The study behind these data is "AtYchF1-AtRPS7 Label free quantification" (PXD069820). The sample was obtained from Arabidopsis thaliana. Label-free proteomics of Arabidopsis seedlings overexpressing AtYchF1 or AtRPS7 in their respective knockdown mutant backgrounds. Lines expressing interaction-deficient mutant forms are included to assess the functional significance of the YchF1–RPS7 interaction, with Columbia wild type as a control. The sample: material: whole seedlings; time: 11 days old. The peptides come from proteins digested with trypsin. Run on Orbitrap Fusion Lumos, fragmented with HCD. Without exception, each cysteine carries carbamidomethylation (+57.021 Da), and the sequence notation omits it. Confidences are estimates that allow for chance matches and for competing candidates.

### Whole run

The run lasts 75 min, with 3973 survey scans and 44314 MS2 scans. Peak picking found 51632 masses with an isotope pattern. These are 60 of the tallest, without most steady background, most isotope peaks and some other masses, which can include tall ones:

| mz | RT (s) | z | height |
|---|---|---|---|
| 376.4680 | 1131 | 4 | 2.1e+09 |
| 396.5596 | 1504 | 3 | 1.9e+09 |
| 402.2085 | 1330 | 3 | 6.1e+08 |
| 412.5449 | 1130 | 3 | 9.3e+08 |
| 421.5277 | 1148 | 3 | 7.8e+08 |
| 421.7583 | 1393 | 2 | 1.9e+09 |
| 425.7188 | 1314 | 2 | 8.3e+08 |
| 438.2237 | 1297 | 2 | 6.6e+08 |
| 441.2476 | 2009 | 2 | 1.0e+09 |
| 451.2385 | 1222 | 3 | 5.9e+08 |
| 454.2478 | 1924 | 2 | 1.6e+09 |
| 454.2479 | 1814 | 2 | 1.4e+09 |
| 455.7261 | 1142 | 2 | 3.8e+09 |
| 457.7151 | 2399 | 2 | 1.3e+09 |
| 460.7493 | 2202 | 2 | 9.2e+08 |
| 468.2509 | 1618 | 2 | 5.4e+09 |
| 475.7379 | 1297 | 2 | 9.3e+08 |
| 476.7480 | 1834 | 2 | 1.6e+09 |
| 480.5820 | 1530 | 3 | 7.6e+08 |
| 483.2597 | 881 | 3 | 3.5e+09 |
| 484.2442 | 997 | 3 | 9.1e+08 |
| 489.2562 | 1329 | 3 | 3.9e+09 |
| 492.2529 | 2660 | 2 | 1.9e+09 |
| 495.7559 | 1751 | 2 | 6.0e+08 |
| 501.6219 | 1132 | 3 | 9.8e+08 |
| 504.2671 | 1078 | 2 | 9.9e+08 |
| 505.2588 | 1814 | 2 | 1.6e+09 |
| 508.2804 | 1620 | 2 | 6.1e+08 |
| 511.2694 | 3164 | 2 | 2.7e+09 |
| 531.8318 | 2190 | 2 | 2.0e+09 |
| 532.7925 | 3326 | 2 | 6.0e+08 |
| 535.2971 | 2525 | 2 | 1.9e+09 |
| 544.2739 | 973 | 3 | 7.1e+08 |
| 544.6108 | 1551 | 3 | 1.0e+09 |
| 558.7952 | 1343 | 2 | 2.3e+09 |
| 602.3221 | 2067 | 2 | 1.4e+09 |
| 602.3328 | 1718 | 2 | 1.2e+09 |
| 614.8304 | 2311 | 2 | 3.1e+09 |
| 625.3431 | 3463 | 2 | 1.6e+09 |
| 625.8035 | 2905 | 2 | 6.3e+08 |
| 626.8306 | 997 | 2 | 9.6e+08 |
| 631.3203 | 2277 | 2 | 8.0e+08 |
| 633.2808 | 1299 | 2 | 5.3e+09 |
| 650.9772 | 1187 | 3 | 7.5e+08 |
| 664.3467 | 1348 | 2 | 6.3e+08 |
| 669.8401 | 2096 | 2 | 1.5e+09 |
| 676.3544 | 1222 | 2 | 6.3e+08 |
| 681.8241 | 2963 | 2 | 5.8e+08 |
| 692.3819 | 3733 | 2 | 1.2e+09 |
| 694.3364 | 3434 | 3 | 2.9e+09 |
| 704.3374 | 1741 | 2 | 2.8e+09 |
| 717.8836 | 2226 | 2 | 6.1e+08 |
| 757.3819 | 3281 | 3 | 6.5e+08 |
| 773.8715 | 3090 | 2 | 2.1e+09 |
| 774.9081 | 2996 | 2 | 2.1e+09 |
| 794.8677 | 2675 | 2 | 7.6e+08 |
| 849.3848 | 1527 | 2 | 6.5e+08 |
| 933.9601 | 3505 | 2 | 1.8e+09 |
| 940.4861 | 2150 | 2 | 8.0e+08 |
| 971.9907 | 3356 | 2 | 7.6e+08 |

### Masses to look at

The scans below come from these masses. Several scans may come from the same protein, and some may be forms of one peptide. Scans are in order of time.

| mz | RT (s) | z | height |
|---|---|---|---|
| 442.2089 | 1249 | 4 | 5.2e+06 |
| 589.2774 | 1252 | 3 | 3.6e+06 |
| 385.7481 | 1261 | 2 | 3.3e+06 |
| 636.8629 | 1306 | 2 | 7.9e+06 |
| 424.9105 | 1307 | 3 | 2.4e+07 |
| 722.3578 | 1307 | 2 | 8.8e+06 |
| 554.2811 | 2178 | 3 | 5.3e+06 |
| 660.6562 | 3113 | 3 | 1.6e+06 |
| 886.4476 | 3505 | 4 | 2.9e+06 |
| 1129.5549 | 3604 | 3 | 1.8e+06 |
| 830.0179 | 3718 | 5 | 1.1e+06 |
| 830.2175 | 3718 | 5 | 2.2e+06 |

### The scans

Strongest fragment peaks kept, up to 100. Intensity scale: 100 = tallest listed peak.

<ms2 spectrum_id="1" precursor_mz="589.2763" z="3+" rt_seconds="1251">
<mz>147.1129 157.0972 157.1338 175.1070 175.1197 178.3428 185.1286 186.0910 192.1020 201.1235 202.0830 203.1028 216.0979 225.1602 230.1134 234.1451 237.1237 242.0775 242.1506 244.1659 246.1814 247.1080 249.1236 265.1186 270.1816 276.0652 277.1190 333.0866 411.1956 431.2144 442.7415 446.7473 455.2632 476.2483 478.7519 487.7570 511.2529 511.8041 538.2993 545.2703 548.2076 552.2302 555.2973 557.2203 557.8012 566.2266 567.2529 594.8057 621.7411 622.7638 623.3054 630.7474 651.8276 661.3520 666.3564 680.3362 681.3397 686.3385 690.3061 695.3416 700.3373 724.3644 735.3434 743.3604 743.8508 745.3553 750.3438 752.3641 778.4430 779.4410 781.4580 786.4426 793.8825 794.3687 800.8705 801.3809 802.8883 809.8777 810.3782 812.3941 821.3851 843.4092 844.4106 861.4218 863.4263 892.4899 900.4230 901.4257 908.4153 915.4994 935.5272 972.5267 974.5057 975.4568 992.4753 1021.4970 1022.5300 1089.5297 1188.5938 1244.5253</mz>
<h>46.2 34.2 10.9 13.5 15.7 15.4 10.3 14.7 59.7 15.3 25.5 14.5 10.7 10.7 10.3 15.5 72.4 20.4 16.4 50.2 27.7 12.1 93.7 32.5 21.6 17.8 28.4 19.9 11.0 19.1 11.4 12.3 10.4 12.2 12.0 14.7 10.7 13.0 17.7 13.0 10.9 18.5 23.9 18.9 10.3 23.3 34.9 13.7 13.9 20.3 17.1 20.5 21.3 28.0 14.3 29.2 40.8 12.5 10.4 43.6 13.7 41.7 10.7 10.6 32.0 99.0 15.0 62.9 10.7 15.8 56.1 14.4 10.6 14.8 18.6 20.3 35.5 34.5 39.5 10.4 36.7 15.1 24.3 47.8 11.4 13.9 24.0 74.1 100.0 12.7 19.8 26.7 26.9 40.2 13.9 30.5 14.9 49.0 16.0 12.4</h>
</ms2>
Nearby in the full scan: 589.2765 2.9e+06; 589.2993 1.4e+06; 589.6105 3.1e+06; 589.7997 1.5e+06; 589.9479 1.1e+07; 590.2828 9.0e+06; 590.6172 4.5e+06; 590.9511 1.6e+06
Candidate: FEGCYHGHANSFLVK - 99%
Source protein: Glutamate-1-semialdehyde 2,1-aminomutase 2, chloroplastic (GSA2, Q42522)
Assignments: 147.1129 (y(1)); 246.1814 (y(2)); 778.4430 (y(7)); 915.4994 (y(8)); 972.5267 (y(9)); 555.2973 (y(10)++); 745.3553 (y(13)++); 809.8777 (y(14)++); 277.1190 (b(2)); 630.7474 (b(11)++); 800.8705 (y(14)-H2O++); 621.7411 (b(11)-H2O++); 249.1236 (a(2)); 810.3782 (y(14)++ M+1)
Probably co-isolated: DCGYIYNDR [z=2] - 175.1197 (y(1)); 276.0652 (b(2)); 333.0866 (b(3)); 567.2529 (y(4)); 680.3362 (y(5)); 900.4230 (y(7))

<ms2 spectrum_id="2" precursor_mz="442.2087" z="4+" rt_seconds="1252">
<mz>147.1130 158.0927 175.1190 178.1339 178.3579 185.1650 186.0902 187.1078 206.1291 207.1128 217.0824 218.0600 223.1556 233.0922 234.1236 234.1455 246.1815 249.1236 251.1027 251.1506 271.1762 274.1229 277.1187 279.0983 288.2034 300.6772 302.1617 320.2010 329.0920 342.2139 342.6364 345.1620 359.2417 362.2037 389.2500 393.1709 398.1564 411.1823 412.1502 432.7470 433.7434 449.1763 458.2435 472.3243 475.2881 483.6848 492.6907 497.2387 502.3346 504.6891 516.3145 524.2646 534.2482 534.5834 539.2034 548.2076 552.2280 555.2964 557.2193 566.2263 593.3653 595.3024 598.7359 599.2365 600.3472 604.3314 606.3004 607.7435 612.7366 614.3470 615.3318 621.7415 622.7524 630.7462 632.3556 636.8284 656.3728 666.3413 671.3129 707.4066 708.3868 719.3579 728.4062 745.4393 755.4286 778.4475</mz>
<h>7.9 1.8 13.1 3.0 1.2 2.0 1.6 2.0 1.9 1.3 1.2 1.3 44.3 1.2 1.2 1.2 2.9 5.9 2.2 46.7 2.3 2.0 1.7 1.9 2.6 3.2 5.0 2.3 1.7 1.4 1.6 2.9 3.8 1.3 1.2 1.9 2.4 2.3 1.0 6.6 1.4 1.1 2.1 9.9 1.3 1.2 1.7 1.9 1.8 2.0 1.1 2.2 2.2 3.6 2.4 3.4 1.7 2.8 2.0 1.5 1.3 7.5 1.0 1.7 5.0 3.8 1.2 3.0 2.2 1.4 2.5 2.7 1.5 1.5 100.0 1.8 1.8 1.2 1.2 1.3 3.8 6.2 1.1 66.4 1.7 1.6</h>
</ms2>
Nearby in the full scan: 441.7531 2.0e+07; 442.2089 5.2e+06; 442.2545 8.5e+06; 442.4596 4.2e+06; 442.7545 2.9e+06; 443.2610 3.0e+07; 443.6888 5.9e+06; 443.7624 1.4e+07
The same neutral mass as scan 1, in a different charge state and at about the same time. The peaks in common include scan 1's b(2), b(11)++, y(1), y(2), y(7) and y(10)++.
Candidate: FEGCYHGHANSFLVK - 90%
Source protein: Glutamate-1-semialdehyde 2,1-aminomutase 2, chloroplastic (GSA2, Q42522)
Assignments: 147.1130 (y(1)); 246.1815 (y(2)); 593.3653 (y(5)); 707.4066 (y(6)); 778.4475 (y(7)); 555.2964 (y(10)++); 636.8284 (y(11)++); 497.2387 (y(13)+++); 277.1187 (b(2)); 630.7462 (b(11)++); 621.7415 (b(11)-H2O++); 249.1236 (a(2))
Probably co-isolated: HLCLAIR [z=2] - 175.1190 (y(1)); 251.1506 (b(2)); 288.2034 (y(2)); 359.2417 (y(3)); 411.1823 (b(3)); 472.3243 (y(4)); 524.2646 (b(4)); 595.3024 (b(5)); 632.3556 (y(5)); 708.3868 (b(6)); 745.4393 (y(6))

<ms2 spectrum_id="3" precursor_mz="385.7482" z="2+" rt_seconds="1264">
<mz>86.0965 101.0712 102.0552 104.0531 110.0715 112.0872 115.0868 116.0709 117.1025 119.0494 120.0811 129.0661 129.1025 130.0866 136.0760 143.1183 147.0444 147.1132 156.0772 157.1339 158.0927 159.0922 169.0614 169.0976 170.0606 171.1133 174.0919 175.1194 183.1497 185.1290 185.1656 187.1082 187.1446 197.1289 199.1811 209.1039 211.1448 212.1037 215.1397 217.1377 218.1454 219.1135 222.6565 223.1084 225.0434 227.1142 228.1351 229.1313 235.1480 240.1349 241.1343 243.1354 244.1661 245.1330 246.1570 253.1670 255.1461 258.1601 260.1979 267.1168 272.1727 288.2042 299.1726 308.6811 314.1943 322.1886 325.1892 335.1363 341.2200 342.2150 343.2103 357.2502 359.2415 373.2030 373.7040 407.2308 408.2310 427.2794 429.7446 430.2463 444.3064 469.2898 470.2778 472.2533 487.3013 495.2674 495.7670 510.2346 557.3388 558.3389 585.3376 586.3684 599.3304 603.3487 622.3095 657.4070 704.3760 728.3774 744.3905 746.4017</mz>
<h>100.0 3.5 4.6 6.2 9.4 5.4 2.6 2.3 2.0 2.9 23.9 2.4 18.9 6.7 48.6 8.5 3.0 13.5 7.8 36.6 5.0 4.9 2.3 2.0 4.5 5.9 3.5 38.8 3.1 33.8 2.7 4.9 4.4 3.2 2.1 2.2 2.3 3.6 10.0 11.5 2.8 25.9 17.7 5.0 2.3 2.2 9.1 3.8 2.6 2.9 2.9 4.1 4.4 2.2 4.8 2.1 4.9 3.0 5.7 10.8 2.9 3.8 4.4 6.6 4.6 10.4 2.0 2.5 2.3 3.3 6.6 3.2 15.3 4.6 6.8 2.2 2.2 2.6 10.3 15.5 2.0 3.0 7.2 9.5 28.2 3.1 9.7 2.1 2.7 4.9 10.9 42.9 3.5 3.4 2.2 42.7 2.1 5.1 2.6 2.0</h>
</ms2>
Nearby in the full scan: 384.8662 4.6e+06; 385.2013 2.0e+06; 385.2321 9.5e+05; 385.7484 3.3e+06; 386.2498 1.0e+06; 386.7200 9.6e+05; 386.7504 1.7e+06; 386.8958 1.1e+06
Candidate: IAVQIAR - 99%
Source protein: hypothetical protein (AT9943_LOCUS14584, A0A7G2F0P1)
Assignments: 175.1194 (y(1)); 246.1570 (y(2)); 359.2415 (y(3)); 487.3013 (y(4)); 586.3684 (y(5)); 657.4070 (y(6)); 185.1290 (b(2)); 158.0927 (y(1)-NH3); 229.1313 (y(2)-NH3); 342.2150 (y(3)-NH3); 469.2898 (y(4)-H2O); 470.2778 (y(4)-NH3); 157.1339 (a(2)); 143.1183 (int(AV-CO)); 171.1133 (int(AV)); 228.1351 (int(VQ)); 299.1726 (int(AVQ)); 341.2200 (int(VQI)); 86.0965 (L/I immonium); 101.0712 (Q immonium); 112.0872 (R-NH3 immonium)

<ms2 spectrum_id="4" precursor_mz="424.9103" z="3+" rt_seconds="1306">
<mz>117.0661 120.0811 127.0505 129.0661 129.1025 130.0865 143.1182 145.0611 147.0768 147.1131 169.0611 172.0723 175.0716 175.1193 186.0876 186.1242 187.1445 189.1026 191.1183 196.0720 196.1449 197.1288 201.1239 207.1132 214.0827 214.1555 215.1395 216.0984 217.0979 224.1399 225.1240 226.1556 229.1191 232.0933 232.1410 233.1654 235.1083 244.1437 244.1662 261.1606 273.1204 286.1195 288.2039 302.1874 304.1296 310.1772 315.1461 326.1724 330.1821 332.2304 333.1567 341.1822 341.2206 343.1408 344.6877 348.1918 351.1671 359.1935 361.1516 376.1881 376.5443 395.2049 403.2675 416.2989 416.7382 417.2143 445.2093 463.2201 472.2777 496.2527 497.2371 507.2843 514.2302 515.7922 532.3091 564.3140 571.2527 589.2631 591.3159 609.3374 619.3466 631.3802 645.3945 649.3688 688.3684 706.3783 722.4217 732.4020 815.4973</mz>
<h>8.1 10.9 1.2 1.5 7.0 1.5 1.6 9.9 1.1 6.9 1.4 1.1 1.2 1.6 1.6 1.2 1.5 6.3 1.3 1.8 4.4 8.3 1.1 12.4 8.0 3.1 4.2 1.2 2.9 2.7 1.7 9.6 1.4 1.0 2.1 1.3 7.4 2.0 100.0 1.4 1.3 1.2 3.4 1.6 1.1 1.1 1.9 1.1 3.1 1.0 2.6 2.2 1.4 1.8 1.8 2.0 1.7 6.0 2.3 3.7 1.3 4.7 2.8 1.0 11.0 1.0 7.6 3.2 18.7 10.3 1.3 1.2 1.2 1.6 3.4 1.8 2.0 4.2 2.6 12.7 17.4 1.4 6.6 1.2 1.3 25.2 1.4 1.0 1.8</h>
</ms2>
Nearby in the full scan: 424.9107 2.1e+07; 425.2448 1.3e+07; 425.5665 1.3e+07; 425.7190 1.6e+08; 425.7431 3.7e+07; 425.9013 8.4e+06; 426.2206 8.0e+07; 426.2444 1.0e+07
Candidate: ELTNGILEAGKK - 90%
Source protein: Glutamate-1-semialdehyde 2,1-aminomutase 2, chloroplastic (GSA2, Q42522) (or a close relative)
Assignments: 147.1131 (y(1)); 332.2304 (y(3)); 403.2675 (y(4)); 532.3091 (y(5)); 645.3945 (y(6)); 815.4973 (y(8)); 129.1025 (y(1)-H2O); 130.0865 (y(1)-NH3); 507.2843 (y(10)-NH3++); 225.1240 (b(2)-H2O); 326.1724 (b(3)-H2O); 497.2371 (b(5)-H2O); 215.1395 (a(2))
Probably co-isolated: GSSFLDPK [z=2] - 145.0611 (b(2)); 232.0933 (b(3)); 244.1662 (y(2)); 359.1935 (y(3)); 472.2777 (y(4)); 619.3466 (y(5)); 706.3783 (y(6))

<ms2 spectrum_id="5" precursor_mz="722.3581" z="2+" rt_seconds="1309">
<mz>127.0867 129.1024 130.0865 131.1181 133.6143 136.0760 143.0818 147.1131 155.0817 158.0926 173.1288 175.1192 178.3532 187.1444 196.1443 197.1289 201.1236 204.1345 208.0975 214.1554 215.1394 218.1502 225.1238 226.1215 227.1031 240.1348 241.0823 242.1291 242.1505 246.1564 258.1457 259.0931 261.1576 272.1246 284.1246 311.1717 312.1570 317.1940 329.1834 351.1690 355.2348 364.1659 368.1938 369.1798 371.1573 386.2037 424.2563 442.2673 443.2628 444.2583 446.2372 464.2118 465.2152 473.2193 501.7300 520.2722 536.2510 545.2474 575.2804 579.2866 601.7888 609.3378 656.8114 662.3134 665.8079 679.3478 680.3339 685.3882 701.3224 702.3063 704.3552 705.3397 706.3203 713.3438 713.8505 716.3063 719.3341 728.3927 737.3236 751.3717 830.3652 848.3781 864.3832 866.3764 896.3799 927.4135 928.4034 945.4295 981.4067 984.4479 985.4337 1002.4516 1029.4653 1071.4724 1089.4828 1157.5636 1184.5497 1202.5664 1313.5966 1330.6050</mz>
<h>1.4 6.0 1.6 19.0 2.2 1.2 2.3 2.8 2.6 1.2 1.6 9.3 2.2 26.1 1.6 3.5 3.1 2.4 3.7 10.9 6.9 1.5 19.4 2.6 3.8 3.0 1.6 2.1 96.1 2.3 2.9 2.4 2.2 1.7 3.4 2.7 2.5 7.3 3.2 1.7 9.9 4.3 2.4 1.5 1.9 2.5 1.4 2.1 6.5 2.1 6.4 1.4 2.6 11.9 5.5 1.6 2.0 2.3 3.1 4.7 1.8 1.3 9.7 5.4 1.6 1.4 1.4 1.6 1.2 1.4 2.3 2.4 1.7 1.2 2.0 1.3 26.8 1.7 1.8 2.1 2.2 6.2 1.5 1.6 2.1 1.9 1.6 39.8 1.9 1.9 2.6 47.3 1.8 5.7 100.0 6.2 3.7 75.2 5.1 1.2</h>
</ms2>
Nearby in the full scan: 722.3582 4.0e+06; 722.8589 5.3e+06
Candidate: IQISGPEGSEEAAR - 99%
Source protein: hypothetical protein (AT9943_LOCUS14584, A0A7G2F0P1)
Assignments: 175.1192 (y(1)); 246.1564 (y(2)); 317.1940 (y(3)); 446.2372 (y(4)); 575.2804 (y(5)); 662.3134 (y(6)); 719.3341 (y(7)); 848.3781 (y(8)); 945.4295 (y(9)); 473.2193 (y(9)++); 1002.4516 (y(10)); 501.7300 (y(10)++); 1089.4828 (y(11)); 545.2474 (y(11)++); 1202.5664 (y(12)); 601.7888 (y(12)++); 242.1505 (b(2)); 355.2348 (b(3)); 442.2673 (b(4)); 158.0926 (y(1)-NH3); 701.3224 (y(7)-H2O); 702.3063 (y(7)-NH3); 351.1690 (y(7)-H2O++); 830.3652 (y(8)-H2O); 927.4135 (y(9)-H2O); 928.4034 (y(9)-NH3); 464.2118 (y(9)-H2O++); 984.4479 (y(10)-H2O); 985.4337 (y(10)-NH3); 1071.4724 (y(11)-H2O); 1184.5497 (y(12)-H2O); 1313.5966 (y(13)-NH3); 656.8114 (y(13)-H2O++); 225.1238 (b(2)-NH3); 424.2563 (b(4)-H2O); 214.1554 (a(2)); 713.8505 (precursor-NH3++); 127.0867 (int(GP-CO)); 143.0818 (int(AA)); 155.0817 (int(GP)); 173.1288 (int(IS-CO)); 201.1236 (int(IS)); 227.1031 (int(PE)); 240.1348 (int(ISG-H2O)); 241.0823 (int(EE-H2O)); 258.1457 (int(ISG)); 259.0931 (int(EE)); 272.1246 (int(EAA)); 284.1246 (int(GPE)); 311.1717 (int(QIS-H2O)); 329.1834 (int(QIS)); 371.1573 (int(SGPE)); 386.2037 (int(QISG))

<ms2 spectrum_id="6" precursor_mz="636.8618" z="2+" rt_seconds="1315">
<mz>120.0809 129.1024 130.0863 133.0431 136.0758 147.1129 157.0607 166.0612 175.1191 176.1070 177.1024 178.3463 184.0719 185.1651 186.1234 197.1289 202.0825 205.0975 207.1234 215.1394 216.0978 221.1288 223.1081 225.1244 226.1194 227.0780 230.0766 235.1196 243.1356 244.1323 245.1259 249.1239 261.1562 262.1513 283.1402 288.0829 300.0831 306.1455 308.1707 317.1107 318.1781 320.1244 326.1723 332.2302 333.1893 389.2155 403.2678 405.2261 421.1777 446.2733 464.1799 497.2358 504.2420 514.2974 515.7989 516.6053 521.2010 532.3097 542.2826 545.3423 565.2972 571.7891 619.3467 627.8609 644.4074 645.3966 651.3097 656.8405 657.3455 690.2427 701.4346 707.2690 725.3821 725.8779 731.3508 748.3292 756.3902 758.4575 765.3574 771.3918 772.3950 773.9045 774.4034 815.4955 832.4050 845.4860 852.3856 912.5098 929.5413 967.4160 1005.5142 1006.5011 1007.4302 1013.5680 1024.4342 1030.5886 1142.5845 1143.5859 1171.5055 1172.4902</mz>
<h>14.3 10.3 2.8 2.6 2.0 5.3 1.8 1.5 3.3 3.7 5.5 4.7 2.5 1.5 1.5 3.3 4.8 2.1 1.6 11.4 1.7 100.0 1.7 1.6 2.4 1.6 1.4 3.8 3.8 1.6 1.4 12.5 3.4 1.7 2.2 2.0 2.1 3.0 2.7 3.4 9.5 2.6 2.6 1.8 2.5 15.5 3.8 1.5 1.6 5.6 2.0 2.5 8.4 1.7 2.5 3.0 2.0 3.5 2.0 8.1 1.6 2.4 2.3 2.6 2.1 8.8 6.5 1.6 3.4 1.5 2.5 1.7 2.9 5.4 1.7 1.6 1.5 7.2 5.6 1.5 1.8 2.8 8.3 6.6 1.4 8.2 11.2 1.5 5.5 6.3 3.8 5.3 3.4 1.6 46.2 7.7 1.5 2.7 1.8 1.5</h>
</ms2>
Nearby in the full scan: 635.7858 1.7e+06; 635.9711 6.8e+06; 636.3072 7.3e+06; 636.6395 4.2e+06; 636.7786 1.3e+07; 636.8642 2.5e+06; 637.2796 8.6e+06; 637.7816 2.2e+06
The same neutral mass as scan 4, at another charge and at about the same time. The peaks in common include scan 4's y(1), y(3), y(4), y(5), y(6) and y(8).
Candidate: ELTNGILEAGKK - 99%
Source protein: Glutamate-1-semialdehyde 2,1-aminomutase 2, chloroplastic (GSA2, Q42522) (or a close relative)
Assignments: 147.1129 (y(1)); 332.2302 (y(3)); 403.2678 (y(4)); 532.3097 (y(5)); 645.3966 (y(6)); 815.4955 (y(8)); 929.5413 (y(9)); 1030.5886 (y(10)); 515.7989 (y(10)++); 243.1356 (b(2)); 129.1024 (y(1)-H2O); 130.0863 (y(1)-NH3); 514.2974 (y(5)-H2O); 912.5098 (y(9)-NH3); 1013.5680 (y(10)-NH3); 225.1244 (b(2)-H2O); 326.1723 (b(3)-H2O); 497.2358 (b(5)-H2O); 215.1394 (a(2)); 627.8609 (precursor-H2O++)

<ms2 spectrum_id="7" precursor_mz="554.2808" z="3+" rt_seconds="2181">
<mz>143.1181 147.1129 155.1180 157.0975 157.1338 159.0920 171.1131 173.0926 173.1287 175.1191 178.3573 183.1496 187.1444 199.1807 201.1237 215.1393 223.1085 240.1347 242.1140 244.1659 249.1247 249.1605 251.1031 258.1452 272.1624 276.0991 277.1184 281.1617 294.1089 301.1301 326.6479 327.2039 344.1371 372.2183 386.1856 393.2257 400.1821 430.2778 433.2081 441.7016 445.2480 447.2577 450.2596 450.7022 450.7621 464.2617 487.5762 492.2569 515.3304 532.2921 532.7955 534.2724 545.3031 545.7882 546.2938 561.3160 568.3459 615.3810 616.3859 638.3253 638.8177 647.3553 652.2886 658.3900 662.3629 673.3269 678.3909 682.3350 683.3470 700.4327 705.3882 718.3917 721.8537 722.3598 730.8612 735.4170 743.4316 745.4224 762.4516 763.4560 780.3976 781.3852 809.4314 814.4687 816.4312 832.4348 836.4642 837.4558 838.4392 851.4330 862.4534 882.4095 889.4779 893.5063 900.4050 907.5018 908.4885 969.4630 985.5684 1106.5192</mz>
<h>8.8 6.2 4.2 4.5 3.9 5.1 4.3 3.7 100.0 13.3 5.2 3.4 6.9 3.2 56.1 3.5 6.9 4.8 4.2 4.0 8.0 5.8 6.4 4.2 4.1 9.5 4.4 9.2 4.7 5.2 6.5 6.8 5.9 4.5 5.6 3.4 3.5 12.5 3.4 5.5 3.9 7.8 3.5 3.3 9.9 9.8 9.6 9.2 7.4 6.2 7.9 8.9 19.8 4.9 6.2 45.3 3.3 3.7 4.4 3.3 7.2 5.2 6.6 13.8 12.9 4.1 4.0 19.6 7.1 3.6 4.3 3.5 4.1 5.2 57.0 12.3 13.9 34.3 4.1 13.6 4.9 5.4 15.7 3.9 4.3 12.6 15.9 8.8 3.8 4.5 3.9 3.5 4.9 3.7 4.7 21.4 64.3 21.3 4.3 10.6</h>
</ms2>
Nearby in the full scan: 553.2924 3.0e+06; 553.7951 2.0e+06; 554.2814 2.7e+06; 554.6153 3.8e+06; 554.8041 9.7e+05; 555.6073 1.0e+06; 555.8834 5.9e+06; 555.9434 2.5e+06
Candidate: VTPSGLHCFTPAAFR - 99%
Source protein: hypothetical protein (AT9943_LOCUS14584, A0A7G2F0P1)
Assignments: 175.1191 (y(1)); 393.2257 (y(3)); 464.2617 (y(4)); 561.3160 (y(5)); 281.1617 (y(5)++); 662.3629 (y(6)); 809.4314 (y(7)); 969.4630 (y(8)); 1106.5192 (y(9)); 638.8177 (y(11)++); 682.3350 (y(12)++); 730.8612 (y(13)++); 487.5762 (y(13)+++); 781.3852 (y(14)++); 201.1237 (b(2)); 673.3269 (y(12)-H2O++); 721.8537 (y(13)-H2O++); 173.1287 (a(2)); 240.1347 (int(PAA)); 242.1140 (int(PSG)); 258.1452 (int(SGL)); 492.2569 (int(PSGLH)); 652.2886 (int(PSGLHC)); 722.3598 (y(13)-H2O++ M+1)

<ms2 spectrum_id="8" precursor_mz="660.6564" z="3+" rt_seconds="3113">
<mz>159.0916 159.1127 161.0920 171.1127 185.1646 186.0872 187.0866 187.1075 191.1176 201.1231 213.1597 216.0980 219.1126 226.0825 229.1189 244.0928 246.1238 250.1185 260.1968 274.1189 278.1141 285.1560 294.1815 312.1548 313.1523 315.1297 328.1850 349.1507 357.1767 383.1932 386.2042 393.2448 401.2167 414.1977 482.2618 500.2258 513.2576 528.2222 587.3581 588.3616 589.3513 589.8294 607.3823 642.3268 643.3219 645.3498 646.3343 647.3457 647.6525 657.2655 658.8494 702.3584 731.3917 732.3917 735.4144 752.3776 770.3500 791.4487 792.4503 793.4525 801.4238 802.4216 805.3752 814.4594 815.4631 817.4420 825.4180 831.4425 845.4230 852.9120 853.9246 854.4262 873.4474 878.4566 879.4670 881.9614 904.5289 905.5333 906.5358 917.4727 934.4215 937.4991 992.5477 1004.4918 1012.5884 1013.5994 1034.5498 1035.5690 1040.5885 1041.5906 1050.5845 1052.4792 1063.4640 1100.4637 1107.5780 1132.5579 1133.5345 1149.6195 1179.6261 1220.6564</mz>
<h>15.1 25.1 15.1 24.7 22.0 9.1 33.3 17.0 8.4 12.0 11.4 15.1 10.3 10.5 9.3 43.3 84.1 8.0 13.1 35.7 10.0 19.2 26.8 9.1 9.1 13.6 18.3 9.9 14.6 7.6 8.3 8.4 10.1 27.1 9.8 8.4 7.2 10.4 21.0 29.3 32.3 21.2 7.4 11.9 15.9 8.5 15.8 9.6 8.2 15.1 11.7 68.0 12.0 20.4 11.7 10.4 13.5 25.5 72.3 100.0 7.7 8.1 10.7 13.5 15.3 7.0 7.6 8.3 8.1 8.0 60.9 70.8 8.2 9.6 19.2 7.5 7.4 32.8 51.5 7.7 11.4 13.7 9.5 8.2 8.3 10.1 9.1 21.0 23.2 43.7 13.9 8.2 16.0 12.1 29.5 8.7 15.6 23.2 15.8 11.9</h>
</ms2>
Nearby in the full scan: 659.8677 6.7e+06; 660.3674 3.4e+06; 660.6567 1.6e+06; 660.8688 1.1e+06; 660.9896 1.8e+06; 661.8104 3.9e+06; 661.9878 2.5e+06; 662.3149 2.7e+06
Candidate: SWGGEFHEINTDITVFK - 99%
Source protein: hypothetical protein (AT9943_LOCUS14584, A0A7G2F0P1)
Assignments: 294.1815 (y(2)); 607.3823 (y(5)); 937.4991 (y(8)); 1050.5845 (y(9)); 1179.6261 (y(10)); 658.8494 (y(11)++); 825.4180 (y(14)++); 853.9246 (y(15)++); 274.1189 (b(2)); 246.1238 (a(2)); 159.0916 (W immonium); 854.4262 (y(15)++ M+1)
Probably co-isolated: VANEIGFPVMIK [z=2] - 171.1127 (b(2)); 260.1968 (y(2)); 285.1560 (b(3)); 414.1977 (b(4)); 587.3581 (y(5)); 791.4487 (y(7)); 904.5289 (y(8))

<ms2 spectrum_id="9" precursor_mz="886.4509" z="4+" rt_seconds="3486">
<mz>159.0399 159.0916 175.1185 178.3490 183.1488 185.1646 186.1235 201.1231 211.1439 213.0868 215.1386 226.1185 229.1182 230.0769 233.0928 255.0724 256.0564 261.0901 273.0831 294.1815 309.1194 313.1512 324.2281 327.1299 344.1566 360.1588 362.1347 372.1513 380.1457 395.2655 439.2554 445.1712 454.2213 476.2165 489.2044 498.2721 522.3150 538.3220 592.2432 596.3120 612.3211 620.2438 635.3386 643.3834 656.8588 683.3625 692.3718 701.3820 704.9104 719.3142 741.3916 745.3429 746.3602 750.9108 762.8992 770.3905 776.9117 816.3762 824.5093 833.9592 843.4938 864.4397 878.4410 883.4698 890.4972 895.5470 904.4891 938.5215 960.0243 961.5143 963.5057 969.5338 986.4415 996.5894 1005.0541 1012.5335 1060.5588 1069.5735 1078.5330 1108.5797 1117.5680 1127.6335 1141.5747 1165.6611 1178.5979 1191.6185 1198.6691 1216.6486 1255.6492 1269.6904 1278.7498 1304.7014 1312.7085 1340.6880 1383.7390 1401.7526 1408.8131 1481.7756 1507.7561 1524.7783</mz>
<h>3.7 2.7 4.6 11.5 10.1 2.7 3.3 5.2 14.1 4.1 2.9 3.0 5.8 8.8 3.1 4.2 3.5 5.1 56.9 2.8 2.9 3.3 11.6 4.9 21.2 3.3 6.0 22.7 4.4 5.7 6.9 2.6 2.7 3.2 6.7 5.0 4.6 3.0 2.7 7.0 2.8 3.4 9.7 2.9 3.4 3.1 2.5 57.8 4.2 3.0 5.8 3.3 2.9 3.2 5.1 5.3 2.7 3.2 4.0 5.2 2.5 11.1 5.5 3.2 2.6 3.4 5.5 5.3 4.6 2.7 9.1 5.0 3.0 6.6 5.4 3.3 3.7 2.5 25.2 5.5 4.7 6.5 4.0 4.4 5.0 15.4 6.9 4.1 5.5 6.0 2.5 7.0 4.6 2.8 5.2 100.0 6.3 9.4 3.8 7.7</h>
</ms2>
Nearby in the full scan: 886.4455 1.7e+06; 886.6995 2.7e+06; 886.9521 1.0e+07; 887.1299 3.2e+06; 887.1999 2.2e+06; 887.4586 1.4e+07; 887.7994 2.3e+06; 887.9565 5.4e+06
Candidate: DIMEMVAPAGPMYQAGTLSGNPLAMTAGIHTLKR - 90%
Source protein: Glutamate-1-semialdehyde 2,1-aminomutase 2, chloroplastic (GSA2, Q42522) (or a close relative)
Assignments: 175.1185 (y(1)); 824.5093 (y(7)); 895.5470 (y(8)); 996.5894 (y(9)); 1127.6335 (y(10)); 1198.6691 (y(11)); 1408.8131 (y(13)); 704.9104 (y(13)++); 833.9592 (y(16)++); 890.4972 (y(17)++); 969.5338 (y(19)++); 1005.0541 (y(20)++); 229.1182 (b(2)); 360.1588 (b(3)); 489.2044 (b(4)); 620.2438 (b(5)); 719.3142 (b(6)); 1060.5588 (y(21)-NH3++); 1255.6492 (y(24)-H2O++); 201.1231 (a(2)); 592.2432 (a(5))

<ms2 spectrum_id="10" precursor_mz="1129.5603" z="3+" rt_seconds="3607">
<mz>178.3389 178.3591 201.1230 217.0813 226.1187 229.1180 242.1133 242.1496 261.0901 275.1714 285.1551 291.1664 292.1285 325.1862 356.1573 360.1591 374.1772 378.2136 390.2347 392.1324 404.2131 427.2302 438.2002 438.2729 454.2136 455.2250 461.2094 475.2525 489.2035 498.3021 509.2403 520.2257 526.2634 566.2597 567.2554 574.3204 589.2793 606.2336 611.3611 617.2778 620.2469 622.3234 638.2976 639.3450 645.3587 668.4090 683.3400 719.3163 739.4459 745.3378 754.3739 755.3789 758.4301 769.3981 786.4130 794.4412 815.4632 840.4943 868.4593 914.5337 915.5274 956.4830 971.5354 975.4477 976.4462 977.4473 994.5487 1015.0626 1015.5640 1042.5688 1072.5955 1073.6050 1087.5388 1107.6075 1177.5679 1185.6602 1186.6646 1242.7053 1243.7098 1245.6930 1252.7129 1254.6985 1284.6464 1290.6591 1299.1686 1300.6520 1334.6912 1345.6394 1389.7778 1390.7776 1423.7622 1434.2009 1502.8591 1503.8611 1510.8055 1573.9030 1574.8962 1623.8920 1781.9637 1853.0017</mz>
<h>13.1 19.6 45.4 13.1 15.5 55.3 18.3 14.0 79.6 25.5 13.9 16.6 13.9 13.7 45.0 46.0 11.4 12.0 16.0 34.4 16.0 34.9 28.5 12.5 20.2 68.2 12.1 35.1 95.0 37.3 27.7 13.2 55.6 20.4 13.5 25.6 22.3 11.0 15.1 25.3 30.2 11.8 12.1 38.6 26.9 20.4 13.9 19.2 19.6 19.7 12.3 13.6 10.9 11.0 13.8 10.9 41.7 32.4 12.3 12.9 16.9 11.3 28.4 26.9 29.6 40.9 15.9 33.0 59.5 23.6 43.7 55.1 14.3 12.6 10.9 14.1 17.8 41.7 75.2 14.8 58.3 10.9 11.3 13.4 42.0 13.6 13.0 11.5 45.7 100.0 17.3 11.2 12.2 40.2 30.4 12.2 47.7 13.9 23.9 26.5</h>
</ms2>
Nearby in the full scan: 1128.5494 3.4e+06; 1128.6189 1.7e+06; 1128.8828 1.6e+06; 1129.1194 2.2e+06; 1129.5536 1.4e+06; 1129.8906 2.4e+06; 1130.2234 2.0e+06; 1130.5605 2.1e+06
Relative to scan 9, the neutral mass is about 156.12 Da lighter. The peaks in common include scan 9's b(2), b(3), b(4), b(5) and b(6). Moved by the same mass: scan 9's y(7) to 668.4090 (y(6) here), y(8) to 739.4459 (y(7) here), y(10) to 971.5354 (y(9) here), y(11) to 1042.5688 (y(10) here), y(13) to 1252.7129 (y(12) here).
Candidate: DIMEMVAPAGPMYQAGTLSGNPLAMTAGIHTLK - 99%
Source protein: Glutamate-1-semialdehyde 2,1-aminomutase 2, chloroplastic (GSA2, Q42522) (or a close relative)
Assignments: 498.3021 (y(4)); 668.4090 (y(6)); 739.4459 (y(7)); 840.4943 (y(8)); 971.5354 (y(9)); 1042.5688 (y(10)); 1252.7129 (y(12)); 1423.7622 (y(14)); 1510.8055 (y(15)); 1623.8920 (y(16)); 1781.9637 (y(18)); 1853.0017 (y(19)); 1299.1686 (y(26)++); 1334.6912 (y(27)++); 229.1180 (b(2)); 360.1591 (b(3)); 489.2035 (b(4)); 620.2469 (b(5)); 719.3163 (b(6)); 1290.6591 (y(26)-NH3++); 201.1230 (a(2)); 461.2094 (a(4)); 226.1187 (int(PAG)); 242.1496 (int(AGI)); 325.1862 (int(NPL)); 356.1573 (int(SGNP)); 374.1772 (int(IME)); 392.1324 (int(MEM)); 454.2136 (int(PAGPM)); 520.2257 (int(PMYQ)); 617.2778 (int(PAGPMY))
Probably co-isolated: VEPGSNVAIFGLGTVGLAVAEGAK [z=2] - 275.1714 (y(3)); 404.2131 (y(4)); 475.2525 (y(5)); 574.3204 (y(6)); 645.3587 (y(7)); 683.3400 (b(7)); 754.3739 (b(8)); 815.4632 (y(9)); 914.5337 (y(10)); 1072.5955 (y(12)); 1242.7053 (y(14)); 1389.7778 (y(15)); 1502.8591 (y(16)); 1573.9030 (y(17))

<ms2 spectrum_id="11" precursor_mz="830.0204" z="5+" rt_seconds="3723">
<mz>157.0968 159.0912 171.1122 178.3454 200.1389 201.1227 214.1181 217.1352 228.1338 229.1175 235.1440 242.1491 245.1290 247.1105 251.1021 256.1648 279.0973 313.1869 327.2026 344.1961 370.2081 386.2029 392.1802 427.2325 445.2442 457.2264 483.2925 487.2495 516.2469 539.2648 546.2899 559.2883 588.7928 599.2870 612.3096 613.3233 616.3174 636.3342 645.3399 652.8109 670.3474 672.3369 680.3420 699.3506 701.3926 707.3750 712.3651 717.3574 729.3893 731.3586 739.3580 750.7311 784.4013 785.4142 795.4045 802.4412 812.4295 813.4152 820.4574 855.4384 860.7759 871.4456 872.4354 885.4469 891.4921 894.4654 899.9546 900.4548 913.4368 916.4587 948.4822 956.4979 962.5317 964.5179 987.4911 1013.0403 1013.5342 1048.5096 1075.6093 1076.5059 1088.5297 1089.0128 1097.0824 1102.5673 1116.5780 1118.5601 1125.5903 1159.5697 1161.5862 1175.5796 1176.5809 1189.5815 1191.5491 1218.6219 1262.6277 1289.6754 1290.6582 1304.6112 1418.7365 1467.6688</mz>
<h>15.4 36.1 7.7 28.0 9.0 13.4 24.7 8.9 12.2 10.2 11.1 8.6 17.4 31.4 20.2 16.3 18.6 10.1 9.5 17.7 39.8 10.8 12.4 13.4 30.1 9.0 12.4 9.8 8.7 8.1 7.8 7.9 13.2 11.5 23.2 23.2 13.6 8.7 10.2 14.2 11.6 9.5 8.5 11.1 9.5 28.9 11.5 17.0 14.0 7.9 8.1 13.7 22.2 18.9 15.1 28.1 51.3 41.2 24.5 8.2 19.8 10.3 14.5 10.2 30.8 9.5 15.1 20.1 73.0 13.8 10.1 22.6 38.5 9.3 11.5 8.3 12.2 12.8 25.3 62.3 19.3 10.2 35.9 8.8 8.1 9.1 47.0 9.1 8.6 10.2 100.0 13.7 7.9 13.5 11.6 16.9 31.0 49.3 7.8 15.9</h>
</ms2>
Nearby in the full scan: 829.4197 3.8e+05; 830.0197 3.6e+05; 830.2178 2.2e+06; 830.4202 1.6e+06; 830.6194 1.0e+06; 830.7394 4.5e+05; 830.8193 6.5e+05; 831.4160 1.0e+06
Candidate: IRDIDGNEYIDYVGSWGPAIIGHADDEVLAALAETMKK - 99%
Source protein: Glutamate-1-semialdehyde 2,1-aminomutase 2, chloroplastic (GSA2, Q42522)
Assignments: 636.3342 (y(5)); 707.3750 (y(6)); 820.4574 (y(7)); 891.4921 (y(8)); 962.5317 (y(9)); 1075.6093 (y(10)); 1418.7365 (y(13)); 871.4456 (y(16)++); 899.9546 (y(17)++); 956.4979 (y(18)++); 1013.0403 (y(19)++); 1097.0824 (y(21)++); 1125.5903 (y(22)++); 750.7311 (y(22)+++); 1218.6219 (y(23)++); 1290.6582 (y(25)++); 860.7759 (y(25)+++); 1159.5697 (y(32)+++); 613.3233 (b(5)); 670.3474 (b(6)); 784.4013 (b(7)); 913.4368 (b(8)); 457.2264 (b(8)++); 1076.5059 (b(9)); 1189.5815 (b(10)); 1304.6112 (b(11)); 652.8109 (b(11)++); 1467.6688 (b(12)); 802.4412 (y(7)-H2O); 1116.5780 (y(22)-H2O++); 1262.6277 (b(23)-H2O++); 885.4469 (a(8)); 1048.5096 (a(9)); 1161.5862 (a(10)); 157.0968 (int(VG)); 171.1122 (int(IG)); 201.1227 (int(DI-CO)); 229.1175 (int(DI)); 251.1021 (int(DY-CO)); 256.1648 (int(LAA)); 279.0973 (int(DY)); 327.2026 (int(AALA)); 392.1802 (int(YID)); 159.0912 (W immonium); 900.4548 (y(17)++ M+1); 1013.5342 (y(19)++ M+1)

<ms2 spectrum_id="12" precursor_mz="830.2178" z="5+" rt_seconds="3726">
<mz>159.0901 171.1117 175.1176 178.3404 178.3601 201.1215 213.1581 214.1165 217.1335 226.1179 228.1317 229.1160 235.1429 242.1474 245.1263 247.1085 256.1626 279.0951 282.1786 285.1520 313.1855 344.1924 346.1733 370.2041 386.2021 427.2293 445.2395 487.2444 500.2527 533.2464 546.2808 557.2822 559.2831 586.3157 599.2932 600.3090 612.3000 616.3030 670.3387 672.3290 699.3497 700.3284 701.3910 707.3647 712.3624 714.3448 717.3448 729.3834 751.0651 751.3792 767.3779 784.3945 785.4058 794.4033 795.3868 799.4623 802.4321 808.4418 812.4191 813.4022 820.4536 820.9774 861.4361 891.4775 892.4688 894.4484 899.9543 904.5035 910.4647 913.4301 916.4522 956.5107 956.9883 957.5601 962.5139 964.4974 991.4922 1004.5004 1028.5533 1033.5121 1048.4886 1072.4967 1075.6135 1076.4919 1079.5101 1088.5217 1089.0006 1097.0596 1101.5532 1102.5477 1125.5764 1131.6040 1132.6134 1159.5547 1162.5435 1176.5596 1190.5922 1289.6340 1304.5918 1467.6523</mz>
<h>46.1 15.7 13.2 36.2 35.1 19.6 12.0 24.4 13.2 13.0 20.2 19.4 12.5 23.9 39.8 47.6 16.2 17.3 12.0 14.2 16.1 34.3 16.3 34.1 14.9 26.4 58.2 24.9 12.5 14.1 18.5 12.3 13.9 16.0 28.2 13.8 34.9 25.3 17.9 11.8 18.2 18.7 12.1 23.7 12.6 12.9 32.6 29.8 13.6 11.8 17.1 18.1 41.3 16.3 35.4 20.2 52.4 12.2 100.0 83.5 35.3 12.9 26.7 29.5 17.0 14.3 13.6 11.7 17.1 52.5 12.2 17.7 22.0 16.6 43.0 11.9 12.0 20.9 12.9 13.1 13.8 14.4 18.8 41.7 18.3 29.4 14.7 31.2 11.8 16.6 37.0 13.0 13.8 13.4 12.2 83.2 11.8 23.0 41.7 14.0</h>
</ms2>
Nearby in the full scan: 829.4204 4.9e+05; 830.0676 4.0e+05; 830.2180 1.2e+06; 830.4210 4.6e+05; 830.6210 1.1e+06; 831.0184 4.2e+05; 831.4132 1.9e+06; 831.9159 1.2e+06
Candidate: IRDIDGNEYIDYVGSWGPAIIGHADDEVLAALAETMKK via the M+1 peak - 90%
Source protein: Glutamate-1-semialdehyde 2,1-aminomutase 2, chloroplastic (GSA2, Q42522)
Assignments: 707.3647 (y(6)); 820.4536 (y(7)); 891.4775 (y(8)); 962.5139 (y(9)); 1075.6135 (y(10)); 899.9543 (y(17)++); 600.3090 (y(17)+++); 956.5107 (y(18)++); 1097.0596 (y(21)++); 1125.5764 (y(22)++); 1159.5547 (y(32)+++); 670.3387 (b(6)); 784.3945 (b(7)); 913.4301 (b(8)); 1076.4919 (b(9)); 1304.5918 (b(11)); 1467.6523 (b(12)); 802.4321 (y(7)-H2O); 794.4033 (y(15)-NH3++); 1004.5004 (y(19)-NH3++); 767.3779 (b(7)-NH3); 159.0901 (W immonium)

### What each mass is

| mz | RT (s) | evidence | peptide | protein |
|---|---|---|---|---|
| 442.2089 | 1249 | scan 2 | FEGCYHGHANSFLVK | GSA2 |
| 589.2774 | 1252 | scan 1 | FEGCYHGHANSFLVK | GSA2 |
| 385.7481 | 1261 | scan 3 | IAVQIAR | hypothetical protein (A0A7G2F0P1) |
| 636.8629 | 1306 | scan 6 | ELTNGILEAGKK | GSA2 (or a close relative) |
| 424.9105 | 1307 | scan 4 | ELTNGILEAGKK | GSA2 (or a close relative) |
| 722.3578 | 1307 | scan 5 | IQISGPEGSEEAAR | hypothetical protein (A0A7G2F0P1) |
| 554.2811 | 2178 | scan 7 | VTPSGLHCFTPAAFR | hypothetical protein (A0A7G2F0P1) |
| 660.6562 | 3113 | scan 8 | SWGGEFHEINTDITVFK | hypothetical protein (A0A7G2F0P1) |
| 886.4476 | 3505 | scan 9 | DIMEMVAPAGPMYQAGTLSGNPLAMTAGIHTLKR | GSA2 (or a close relative) |
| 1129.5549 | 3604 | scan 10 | DIMEMVAPAGPMYQAGTLSGNPLAMTAGIHTLK | GSA2 (or a close relative) |
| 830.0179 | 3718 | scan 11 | IRDIDGNEYIDYVGSWGPAIIGHADDEVLAALAETMKK | GSA2 |
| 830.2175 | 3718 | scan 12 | IRDIDGNEYIDYVGSWGPAIIGHADDEVLAALAETMKK via the M+1 peak | GSA2 |

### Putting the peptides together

- Scans 1, 2, 4, 6, 9, 10, 11 and 12: 5 peptides of Glutamate-1-semialdehyde 2,1-aminomutase 2, chloroplastic (GSA2, Q42522). These scans cover residues 91-128, 185-199, 328-361 and 377-388 of its 472 residues. 3 of the peptides could also come from a close relative.
- Scans 3, 5, 7 and 8: 4 peptides of hypothetical protein (AT9943_LOCUS14584, A0A7G2F0P1). These scans cover residues 162-178, 238-252, 411-417 and 538-551 of its 1947 residues.